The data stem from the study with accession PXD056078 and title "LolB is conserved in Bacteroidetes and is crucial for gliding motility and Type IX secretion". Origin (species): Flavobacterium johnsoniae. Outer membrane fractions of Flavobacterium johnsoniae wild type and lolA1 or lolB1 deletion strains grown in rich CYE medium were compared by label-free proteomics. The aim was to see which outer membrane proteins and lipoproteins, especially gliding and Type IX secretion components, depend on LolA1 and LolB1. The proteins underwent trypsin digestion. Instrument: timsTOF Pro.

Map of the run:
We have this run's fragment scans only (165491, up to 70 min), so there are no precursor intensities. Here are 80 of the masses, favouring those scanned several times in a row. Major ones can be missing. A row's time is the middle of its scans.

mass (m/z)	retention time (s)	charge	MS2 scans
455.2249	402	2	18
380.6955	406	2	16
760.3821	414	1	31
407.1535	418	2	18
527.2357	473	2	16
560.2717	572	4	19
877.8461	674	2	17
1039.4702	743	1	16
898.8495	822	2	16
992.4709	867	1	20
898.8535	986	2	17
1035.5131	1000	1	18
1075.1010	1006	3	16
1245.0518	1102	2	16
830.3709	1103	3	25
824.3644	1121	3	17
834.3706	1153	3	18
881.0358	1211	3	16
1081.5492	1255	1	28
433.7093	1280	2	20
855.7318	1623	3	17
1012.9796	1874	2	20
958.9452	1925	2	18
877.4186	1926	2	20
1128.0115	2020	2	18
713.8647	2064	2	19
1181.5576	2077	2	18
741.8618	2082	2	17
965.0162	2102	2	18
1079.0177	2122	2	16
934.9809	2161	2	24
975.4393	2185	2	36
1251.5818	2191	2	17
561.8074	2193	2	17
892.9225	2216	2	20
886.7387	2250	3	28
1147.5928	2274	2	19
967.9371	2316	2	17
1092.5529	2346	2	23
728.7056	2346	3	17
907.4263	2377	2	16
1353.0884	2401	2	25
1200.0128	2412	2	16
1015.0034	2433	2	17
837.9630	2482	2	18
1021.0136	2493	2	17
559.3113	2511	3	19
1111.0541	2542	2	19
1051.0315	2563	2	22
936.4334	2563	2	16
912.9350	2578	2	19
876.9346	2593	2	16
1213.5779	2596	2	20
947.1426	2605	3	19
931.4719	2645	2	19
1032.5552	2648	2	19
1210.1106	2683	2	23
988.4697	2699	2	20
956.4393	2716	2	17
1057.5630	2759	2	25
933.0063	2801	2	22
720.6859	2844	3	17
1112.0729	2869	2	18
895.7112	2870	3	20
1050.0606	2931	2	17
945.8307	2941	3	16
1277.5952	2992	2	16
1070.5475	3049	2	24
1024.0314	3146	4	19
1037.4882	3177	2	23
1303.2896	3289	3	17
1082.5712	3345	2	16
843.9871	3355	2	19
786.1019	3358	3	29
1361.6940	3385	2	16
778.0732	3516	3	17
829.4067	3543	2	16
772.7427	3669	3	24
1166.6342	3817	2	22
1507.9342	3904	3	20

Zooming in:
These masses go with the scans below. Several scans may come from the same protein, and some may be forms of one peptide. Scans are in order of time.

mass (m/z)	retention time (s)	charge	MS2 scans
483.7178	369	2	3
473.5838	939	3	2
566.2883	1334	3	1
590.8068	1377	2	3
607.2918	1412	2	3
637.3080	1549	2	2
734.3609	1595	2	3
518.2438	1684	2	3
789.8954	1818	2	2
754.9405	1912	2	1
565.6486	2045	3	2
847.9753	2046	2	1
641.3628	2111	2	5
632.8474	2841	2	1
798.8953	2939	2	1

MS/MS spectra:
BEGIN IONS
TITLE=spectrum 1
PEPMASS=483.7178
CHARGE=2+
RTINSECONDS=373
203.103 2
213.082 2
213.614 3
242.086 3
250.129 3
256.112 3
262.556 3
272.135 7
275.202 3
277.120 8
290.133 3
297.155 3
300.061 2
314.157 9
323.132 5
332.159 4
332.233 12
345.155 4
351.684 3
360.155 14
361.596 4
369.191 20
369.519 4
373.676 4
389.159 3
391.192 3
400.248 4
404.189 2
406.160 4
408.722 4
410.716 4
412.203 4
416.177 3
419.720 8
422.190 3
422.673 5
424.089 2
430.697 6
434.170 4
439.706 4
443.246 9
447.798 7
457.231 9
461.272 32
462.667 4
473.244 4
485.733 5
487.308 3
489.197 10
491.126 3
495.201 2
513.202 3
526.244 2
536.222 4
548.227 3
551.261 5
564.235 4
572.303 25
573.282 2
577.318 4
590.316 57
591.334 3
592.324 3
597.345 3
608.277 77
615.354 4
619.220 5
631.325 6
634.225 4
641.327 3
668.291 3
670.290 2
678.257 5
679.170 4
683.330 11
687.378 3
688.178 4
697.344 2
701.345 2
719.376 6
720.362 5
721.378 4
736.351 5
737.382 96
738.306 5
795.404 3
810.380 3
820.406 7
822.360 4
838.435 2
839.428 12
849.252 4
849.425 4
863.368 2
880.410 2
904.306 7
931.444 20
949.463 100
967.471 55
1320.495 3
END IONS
Labelled peaks: y3 404.189; y4 551.261; y5 608.277; b4 416.177; y2-NH3 272.135
Candidate sequences:
  DDKGFDNR, strong, 85%
From: Uncharacterized protein (SAMN05444388_10270, A0A1M5IF02)

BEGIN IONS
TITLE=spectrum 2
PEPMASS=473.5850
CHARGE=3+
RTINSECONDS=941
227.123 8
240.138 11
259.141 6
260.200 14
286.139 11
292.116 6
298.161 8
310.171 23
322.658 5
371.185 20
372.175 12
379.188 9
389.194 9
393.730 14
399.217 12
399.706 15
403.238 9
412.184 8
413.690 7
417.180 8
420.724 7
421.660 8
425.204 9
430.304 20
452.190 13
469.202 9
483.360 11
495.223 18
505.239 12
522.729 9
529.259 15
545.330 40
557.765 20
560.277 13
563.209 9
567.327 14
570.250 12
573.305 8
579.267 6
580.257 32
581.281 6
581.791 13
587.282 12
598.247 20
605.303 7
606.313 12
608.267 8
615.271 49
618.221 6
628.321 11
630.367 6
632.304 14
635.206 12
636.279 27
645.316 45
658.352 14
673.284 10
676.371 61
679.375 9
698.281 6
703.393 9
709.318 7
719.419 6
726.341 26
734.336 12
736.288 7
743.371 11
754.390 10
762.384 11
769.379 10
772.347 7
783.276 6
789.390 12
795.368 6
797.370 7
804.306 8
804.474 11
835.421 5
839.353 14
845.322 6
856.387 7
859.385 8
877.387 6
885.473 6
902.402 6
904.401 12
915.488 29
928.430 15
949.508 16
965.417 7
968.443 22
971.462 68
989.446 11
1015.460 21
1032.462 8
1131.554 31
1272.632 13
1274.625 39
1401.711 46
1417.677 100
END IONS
Labelled peaks: y2 260.200; y4 430.304; y5 545.330; y6 676.371; y7 804.474; y10(2+) 581.791; b5 615.271; b6 743.371; b8 989.446; b8(2+) 495.223; b11 1272.632; y6-H2O 658.352; y7-H2O(2+) 393.730; y8-H2O 915.488; b2-NH3 240.138; b4-NH3 469.202; b5-NH3 598.247; b6-NH3 726.341; a5 587.282; internal-DAV 286.139; internal-MDAV 417.180
Candidate sequences:
  KQNDEKMDAVLK, very strong, 99%
From: DUF541 domain-containing protein (SAMN05444388_11433, A0A1M6XYU0)

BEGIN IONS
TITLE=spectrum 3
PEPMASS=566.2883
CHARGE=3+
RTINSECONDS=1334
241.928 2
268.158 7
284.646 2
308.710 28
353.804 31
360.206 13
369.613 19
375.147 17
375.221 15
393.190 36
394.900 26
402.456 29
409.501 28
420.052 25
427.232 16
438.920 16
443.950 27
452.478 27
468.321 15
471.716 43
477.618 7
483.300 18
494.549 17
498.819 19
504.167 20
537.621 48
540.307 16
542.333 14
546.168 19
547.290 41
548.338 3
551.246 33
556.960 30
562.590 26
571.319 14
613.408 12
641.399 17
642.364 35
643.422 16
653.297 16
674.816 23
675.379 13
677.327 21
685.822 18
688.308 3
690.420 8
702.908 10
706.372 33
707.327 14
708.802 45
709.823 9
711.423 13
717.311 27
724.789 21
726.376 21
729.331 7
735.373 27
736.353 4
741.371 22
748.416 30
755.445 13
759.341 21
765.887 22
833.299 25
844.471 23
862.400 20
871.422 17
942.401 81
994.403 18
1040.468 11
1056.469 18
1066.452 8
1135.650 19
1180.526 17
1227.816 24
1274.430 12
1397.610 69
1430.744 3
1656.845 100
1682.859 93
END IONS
Labelled peaks: y5 717.311; y7(2+) 471.716; y8 1056.469; b6 641.399; b7 755.445; a6 613.408
Candidate sequences:
  TKQVALNPQYDYEK, weak, 60%
From: DUF541 domain-containing protein (SAMN05444388_11433, A0A1M6XYU0), if the peptide is right

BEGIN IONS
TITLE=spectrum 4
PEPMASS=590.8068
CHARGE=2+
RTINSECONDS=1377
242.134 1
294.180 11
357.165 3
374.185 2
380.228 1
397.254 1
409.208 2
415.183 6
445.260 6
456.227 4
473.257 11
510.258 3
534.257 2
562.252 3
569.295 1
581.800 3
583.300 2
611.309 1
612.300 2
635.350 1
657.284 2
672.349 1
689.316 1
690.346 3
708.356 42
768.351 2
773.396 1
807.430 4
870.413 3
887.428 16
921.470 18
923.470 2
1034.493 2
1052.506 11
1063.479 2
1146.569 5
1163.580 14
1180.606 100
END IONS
Labelled peaks: y2 294.180; y3 409.208; y4 510.258; y5 611.309; y6 708.356; y7 807.430; y8 921.470; y9 1052.506; b3 374.185; b4 473.257; b8 887.428; b9 1034.493; y6-H2O 690.346; b2-H2O 242.134; b3-NH3 357.165; b4-NH3 456.227; b8-NH3 870.413; a4 445.260; precursor-H2O(2+) 581.800; precursor 1180.606; internal-PTTD 415.183; internal-PTTDF 562.252
Candidate sequences:
  KMNVPTTDFK, very strong, 99%
From: DUF541 domain-containing protein (SAMN05444388_11433, A0A1M6XYU0)

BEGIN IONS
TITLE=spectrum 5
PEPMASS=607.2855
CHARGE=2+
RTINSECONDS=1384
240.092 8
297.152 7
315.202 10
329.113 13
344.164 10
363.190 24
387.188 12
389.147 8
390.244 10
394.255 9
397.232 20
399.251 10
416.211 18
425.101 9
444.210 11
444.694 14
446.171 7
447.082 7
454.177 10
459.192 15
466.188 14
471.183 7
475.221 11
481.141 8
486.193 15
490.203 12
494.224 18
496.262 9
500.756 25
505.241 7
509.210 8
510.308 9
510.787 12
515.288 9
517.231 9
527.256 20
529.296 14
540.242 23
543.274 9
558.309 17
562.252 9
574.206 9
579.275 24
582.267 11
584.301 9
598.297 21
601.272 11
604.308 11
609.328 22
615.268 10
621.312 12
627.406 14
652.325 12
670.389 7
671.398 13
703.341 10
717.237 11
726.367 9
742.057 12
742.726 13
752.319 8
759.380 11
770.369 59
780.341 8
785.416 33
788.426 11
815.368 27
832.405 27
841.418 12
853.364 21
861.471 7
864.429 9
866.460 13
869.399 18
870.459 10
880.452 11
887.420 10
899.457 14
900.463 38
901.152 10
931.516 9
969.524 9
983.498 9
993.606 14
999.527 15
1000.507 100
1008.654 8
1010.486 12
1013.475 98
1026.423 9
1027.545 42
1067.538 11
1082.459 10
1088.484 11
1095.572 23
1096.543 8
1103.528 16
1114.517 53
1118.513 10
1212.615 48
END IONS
Labelled peaks: y3 363.190; y4 494.224; y6 770.369; y8 1013.475; y9 1114.517; b4 444.210; b3-H2O 297.152; b6-NH3 703.341; precursor-H2O(2+) 598.297
Candidate sequences:
  VTNEYLMSEK, strong, 90%
From: Uncharacterized protein (SAMN05444388_10270, A0A1M5IF02)

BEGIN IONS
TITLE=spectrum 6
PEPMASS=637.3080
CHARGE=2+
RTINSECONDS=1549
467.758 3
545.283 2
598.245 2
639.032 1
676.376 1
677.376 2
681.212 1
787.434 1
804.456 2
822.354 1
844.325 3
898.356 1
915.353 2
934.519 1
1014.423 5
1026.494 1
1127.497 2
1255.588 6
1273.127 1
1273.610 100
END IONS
Against scan 2, the neutral mass is about 145.13 Da lighter. Shared peaks include that scan's y6 and y7. Moved by the same mass: that scan's b6 to 598.245 (b5 here), b8 to 844.325 (b7 here), b11 to 1127.497 (b10 here).
Labelled peaks: y6 676.376; y7 804.456; b5 598.245; b7 844.325; b8 915.353; b9 1014.423; b10 1127.497; y7-NH3 787.434; precursor 1273.610
Candidate sequences:
  [Gln->pyro-Glu]-QNDEKMDAVLK, strong, 90%
From: DUF541 domain-containing protein (SAMN05444388_11433, A0A1M6XYU0)

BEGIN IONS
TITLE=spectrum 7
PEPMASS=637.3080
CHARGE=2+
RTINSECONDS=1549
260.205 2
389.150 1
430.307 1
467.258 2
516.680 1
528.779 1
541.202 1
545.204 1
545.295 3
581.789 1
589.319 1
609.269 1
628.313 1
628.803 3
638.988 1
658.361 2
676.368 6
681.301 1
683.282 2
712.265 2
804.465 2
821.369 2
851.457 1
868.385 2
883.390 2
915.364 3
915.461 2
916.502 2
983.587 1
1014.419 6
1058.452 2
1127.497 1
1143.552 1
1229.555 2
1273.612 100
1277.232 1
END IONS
Same precursor as scan 6 and at about the same time. Shared peaks include that scan's b8, b9, b10, y6 and y7.
Labelled peaks: y4 430.307; y6 676.368; y7 804.465; y8(2+) 467.258; y10(2+) 581.789; b8 915.364; b9 1014.419; b10 1127.497; y6-H2O 658.361; b6-NH3 712.265; precursor-H2O(2+) 628.313; precursor-NH3(2+) 628.803; precursor 1273.612
Candidate sequences:
  [Gln->pyro-Glu]-QNDEKMDAVLK, very strong, 99%
From: DUF541 domain-containing protein (SAMN05444388_11433, A0A1M6XYU0)

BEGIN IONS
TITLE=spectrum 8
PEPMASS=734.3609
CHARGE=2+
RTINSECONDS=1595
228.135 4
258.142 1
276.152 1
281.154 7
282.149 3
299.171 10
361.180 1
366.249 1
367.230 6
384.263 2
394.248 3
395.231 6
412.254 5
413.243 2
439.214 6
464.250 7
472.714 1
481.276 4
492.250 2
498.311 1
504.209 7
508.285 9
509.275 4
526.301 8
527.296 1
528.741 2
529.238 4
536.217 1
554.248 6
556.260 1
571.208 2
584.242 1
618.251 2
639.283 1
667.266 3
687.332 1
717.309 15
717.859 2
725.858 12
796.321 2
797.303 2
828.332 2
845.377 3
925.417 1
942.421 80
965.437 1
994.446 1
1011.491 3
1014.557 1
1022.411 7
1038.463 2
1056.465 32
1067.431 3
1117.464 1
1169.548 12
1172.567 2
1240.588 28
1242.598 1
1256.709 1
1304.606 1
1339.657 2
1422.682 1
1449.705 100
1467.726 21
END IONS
Labelled peaks: y2 276.152; y3 439.214; y4 554.248; y5 717.309; y6 845.377; y7 942.421; y8 1056.465; y8(2+) 528.741; y9 1169.548; y10 1240.588; y11 1339.657; b2 228.135; b3 299.171; b4 412.254; b5 526.301; y2-H2O 258.142; y6-NH3 828.332; y8-H2O 1038.463; b3-NH3 282.149; b4-H2O 394.248; b4-NH3 395.231; b5-H2O 508.285; b5-NH3 509.275; b9-H2O 1011.491; a4 384.263; precursor-NH3(2+) 725.858; internal-PQYD 504.209; internal-YDYE 571.208; internal-PQYDYE 796.321
Candidate sequences:
  QVALNPQYDYEK, very strong, 99%
From: DUF541 domain-containing protein (SAMN05444388_11433, A0A1M6XYU0)

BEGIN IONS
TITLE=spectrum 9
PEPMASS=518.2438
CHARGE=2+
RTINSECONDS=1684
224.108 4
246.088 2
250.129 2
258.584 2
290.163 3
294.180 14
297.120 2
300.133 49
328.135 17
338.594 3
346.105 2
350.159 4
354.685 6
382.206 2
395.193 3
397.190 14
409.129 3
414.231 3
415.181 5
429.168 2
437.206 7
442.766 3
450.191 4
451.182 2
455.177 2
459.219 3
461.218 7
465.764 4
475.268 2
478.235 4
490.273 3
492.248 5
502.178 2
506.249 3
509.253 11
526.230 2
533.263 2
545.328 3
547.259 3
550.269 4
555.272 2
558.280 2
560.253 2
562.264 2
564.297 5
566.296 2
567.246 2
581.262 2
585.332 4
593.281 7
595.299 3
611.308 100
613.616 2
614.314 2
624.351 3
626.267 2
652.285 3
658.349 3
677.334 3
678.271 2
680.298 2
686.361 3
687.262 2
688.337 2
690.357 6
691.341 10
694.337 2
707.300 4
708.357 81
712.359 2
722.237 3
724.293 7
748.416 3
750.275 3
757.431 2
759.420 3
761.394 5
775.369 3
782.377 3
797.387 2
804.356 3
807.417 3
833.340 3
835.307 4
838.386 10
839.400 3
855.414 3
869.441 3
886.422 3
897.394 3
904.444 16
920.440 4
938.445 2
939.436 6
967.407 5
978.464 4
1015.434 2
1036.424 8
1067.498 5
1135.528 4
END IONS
Against scan 4, this peptide measures about 145.13 Da lighter. The peaks in common include that scan's y2, y5, y6 and y7. Moved by the same mass: that scan's b4 to 328.135 (b3 here).
Labelled peaks: y2 294.180; y5 611.308; y6 708.357; y6(2+) 354.685; y7 807.417; y8 904.444; b3 328.135; b5 526.230; y4-H2O 492.248; y6-H2O 690.357; y6-NH3 691.341; y8-H2O 886.422; b7-H2O 724.293; a3 300.133; internal-N[Ammonia-loss]VPT 395.193; internal-PTTD 415.181
Candidate sequences:
  MN[Ammonia-loss]VPTTDFK, moderate, 75%
From: DUF541 domain-containing protein (SAMN05444388_11433, A0A1M6XYU0), if the peptide is right

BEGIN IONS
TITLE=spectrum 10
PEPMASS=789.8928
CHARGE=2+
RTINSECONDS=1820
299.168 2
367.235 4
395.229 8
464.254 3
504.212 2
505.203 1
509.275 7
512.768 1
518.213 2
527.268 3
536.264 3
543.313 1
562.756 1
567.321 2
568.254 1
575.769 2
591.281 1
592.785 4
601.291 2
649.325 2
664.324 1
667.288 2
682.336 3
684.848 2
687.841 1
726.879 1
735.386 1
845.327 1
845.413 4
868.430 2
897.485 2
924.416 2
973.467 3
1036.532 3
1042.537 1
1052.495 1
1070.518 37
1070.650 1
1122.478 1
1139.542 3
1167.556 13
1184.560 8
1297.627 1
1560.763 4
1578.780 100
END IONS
Labelled peaks: y4 567.321; y5 682.336; y6 845.413; y7 973.467; y8 1070.518; y9 1184.560; y9(2+) 592.785; y10 1297.627; y10(2+) 649.325; y11(2+) 684.848; b4 395.229; b5 509.275; y5-H2O 664.324; y8-H2O 1052.495; a4 367.235; precursor 1578.780; internal-PQYD 504.212
Candidate sequences:
  [Gln->pyro-Glu]-QVALNPQYDYEKK, very strong, 99%
From: DUF541 domain-containing protein (SAMN05444388_11433, A0A1M6XYU0)

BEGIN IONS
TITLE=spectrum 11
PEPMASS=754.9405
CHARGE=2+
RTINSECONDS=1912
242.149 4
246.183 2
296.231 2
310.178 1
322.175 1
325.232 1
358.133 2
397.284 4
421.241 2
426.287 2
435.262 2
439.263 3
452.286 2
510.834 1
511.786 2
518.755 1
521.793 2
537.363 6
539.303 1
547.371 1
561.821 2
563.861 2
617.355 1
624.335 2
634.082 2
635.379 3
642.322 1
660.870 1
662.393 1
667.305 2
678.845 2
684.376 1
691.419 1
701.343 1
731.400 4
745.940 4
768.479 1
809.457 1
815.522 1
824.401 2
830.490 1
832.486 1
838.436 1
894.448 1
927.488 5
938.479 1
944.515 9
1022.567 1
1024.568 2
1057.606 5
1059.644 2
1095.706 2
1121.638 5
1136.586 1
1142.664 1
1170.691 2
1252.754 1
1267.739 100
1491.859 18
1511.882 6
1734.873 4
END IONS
Labelled peaks: y2 246.183; y6 617.355; y7 731.400; y9 944.515; y10 1057.606; y11 1170.691; y12 1267.739; b2 242.149; b4 452.286; y9-NH3 927.488; b3-NH3 322.175; b4-NH3 435.262; b5-H2O 547.371; b6-NH3 662.393; precursor-H2O(2+) 745.940; internal-NGEG 358.133
Candidate sequences:
  QIPLINVNGEGKVK, very strong, 99%
From: DUF541 domain-containing protein (SAMN05444388_11433, A0A1M6XYU0)

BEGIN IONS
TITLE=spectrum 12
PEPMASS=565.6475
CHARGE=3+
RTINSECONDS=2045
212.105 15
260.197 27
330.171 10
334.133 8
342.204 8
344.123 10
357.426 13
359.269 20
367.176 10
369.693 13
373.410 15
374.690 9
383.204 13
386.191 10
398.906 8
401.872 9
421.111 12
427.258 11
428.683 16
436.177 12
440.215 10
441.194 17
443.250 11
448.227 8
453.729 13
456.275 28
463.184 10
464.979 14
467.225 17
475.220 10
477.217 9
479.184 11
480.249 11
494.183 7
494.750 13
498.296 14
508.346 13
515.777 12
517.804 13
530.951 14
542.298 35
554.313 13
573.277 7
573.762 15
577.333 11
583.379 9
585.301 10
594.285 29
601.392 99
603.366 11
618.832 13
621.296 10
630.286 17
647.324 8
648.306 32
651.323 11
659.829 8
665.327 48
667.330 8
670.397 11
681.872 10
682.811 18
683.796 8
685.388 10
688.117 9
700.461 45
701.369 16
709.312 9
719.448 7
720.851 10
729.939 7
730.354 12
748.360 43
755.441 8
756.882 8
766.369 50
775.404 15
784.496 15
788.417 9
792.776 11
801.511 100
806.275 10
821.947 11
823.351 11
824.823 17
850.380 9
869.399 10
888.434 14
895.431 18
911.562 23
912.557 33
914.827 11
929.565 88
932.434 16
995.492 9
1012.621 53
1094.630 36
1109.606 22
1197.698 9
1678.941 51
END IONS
Labelled peaks: y2 260.197; y3 359.269; y5 601.392; y6 700.461; y7 801.511; y8 929.565; b4 480.249; b5 594.285; b6 665.327; b7 766.369; b9 995.492; y5-H2O 583.379; y7-NH3 784.496; y8-H2O 911.562; y8-NH3 912.557; y8-H2O(2+) 456.275; y9-H2O 1012.621; y11-H2O 1197.698; y14-NH3(2+) 775.404; b6-H2O 647.324; b6-NH3 648.306; b7-H2O 748.360; b7-H2O(2+) 374.690; b12-H2O(2+) 659.829; internal-VEI 342.204; internal-TVEI 443.250
Candidate sequences:
  KTSYNATQTVEIVLK, very strong, 99%
From: DUF541 domain-containing protein (SAMN05444388_11433, A0A1M6XYU0)

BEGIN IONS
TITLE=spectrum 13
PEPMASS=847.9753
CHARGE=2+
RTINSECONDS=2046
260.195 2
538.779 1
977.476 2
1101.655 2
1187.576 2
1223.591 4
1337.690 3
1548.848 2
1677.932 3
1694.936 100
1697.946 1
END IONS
Labelled peaks: y2 260.195; y10 1101.655; b11 1223.591; b14 1548.848; b9-H2O 977.476; b10-H2O(2+) 538.779; precursor 1694.936
Candidate sequences:
  KTSYNATQTVEIVLK, strong, 90%
From: DUF541 domain-containing protein (SAMN05444388_11433, A0A1M6XYU0)

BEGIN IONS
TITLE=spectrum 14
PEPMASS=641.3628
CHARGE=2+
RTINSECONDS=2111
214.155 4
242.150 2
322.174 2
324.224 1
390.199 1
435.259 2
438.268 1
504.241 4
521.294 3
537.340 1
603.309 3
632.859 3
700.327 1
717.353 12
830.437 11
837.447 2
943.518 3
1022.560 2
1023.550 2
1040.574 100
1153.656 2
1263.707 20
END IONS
Relative to scan 11, this peptide measures about 227.16 Da lighter. Recurring here: scan 11's b2. Shifted by that mass: that scan's y6 to 390.199 (y4 here), y7 to 504.241 (y5 here), y9 to 717.353 (y7 here), y10 to 830.437 (y8 here), y11 to 943.518 (y9 here).
Labelled peaks: y4 390.199; y5 504.241; y6 603.309; y7 717.353; y8 830.437; y9 943.518; y10 1040.574; y11 1153.656; b2 242.150; y7-NH3 700.327; y10-H2O 1022.560; y10-NH3 1023.550; b3-NH3 322.174; b4-NH3 435.259; a2 214.155; internal-PLIN 438.268; internal-PLINV 537.340
Candidate sequences:
  QIPLINVNGEGK, very strong, 99%
From: DUF541 domain-containing protein (SAMN05444388_11433, A0A1M6XYU0)

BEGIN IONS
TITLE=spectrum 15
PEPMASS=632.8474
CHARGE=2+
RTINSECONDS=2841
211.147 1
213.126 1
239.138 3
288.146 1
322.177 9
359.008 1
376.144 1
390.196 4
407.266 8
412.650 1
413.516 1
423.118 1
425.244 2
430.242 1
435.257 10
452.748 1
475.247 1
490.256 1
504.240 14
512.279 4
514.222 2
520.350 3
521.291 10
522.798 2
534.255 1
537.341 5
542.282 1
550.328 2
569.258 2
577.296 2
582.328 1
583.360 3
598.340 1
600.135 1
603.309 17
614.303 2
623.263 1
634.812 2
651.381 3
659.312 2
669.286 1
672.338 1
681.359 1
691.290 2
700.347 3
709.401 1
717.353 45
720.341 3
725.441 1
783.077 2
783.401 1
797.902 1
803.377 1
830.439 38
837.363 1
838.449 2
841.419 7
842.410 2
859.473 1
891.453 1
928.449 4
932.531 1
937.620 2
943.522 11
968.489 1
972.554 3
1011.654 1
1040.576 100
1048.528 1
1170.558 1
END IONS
Relative to scan 14, this peptide measures about 17.03 Da lighter. The peaks in common include that scan's y4, y5, y6, y7, y8, y9 and y10.
Labelled peaks: y4 390.196; y5 504.240; y6 603.309; y7 717.353; y8 830.439; y9 943.522; y10 1040.576; b3 322.177; b4 435.257; b9 932.531; y10-NH3(2+) 512.279; a4 407.266; internal-PLINV 537.341; internal-PLINVN 651.381
Candidate sequences:
  [Gln->pyro-Glu]-QIPLINVNGEGK, very strong, 99%
From: DUF541 domain-containing protein (SAMN05444388_11433, A0A1M6XYU0)

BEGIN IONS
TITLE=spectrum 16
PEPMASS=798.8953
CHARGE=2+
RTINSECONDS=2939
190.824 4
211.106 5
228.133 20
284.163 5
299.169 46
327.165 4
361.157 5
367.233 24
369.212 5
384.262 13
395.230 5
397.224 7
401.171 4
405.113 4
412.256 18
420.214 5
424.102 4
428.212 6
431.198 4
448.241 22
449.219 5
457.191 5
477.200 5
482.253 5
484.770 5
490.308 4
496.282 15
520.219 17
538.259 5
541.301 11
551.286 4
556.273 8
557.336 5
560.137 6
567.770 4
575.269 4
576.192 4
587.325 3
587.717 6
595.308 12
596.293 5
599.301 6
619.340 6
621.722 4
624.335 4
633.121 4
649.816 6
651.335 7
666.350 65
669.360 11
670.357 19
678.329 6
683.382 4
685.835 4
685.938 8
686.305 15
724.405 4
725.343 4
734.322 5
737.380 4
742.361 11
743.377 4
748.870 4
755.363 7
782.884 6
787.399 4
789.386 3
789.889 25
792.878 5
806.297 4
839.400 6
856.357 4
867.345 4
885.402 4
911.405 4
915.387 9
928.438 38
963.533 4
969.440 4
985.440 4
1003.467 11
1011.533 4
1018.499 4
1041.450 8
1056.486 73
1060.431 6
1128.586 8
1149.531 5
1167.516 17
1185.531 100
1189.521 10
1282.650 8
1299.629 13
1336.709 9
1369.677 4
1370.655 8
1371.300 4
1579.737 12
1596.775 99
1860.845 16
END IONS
Labelled peaks: no ion series assigned
Candidate sequences: unidentified

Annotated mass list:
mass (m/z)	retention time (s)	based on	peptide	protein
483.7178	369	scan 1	DDKGFDNR	Uncharacterized protein (A0A1M5IF02)
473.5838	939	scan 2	KQNDEKMDAVLK	DUF541 domain-containing protein (A0A1M6XYU0)
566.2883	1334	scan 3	TKQVALNPQYDYEK (uncertain)	DUF541 domain-containing protein (A0A1M6XYU0), if the peptide is right
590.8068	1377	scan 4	KMNVPTTDFK	DUF541 domain-containing protein (A0A1M6XYU0)
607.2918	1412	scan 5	VTNEYLMSEK	Uncharacterized protein (A0A1M5IF02)
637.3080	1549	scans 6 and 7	[Gln->pyro-Glu]-QNDEKMDAVLK	DUF541 domain-containing protein (A0A1M6XYU0)
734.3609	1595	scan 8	QVALNPQYDYEK	DUF541 domain-containing protein (A0A1M6XYU0)
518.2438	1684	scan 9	MN[Ammonia-loss]VPTTDFK (uncertain)	DUF541 domain-containing protein (A0A1M6XYU0), if the peptide is right
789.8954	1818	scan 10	[Gln->pyro-Glu]-QVALNPQYDYEKK	DUF541 domain-containing protein (A0A1M6XYU0)
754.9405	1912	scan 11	QIPLINVNGEGKVK	DUF541 domain-containing protein (A0A1M6XYU0)
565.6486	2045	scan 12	KTSYNATQTVEIVLK	DUF541 domain-containing protein (A0A1M6XYU0)
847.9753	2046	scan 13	KTSYNATQTVEIVLK	DUF541 domain-containing protein (A0A1M6XYU0)
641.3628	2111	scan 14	QIPLINVNGEGK	DUF541 domain-containing protein (A0A1M6XYU0)
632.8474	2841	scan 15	[Gln->pyro-Glu]-QIPLINVNGEGK	DUF541 domain-containing protein (A0A1M6XYU0)
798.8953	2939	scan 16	unlabelled	-

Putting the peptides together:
- Scans 1 and 5: 2 peptides of Uncharacterized protein (SAMN05444388_10270, A0A1M5IF02). These scans cover residues 37-46 and 117-124 of its 188 residues.
- Scans 2, 4, 6, 7, 8, 10, 11, 12, 13, 14 and 15: 8 peptides of DUF541 domain-containing protein (SAMN05444388_11433, A0A1M6XYU0). These scans cover residues 23-36, 60-71, 75-84 and 87-114 of its 229 residues. Scans 3 and 9 may belong here too.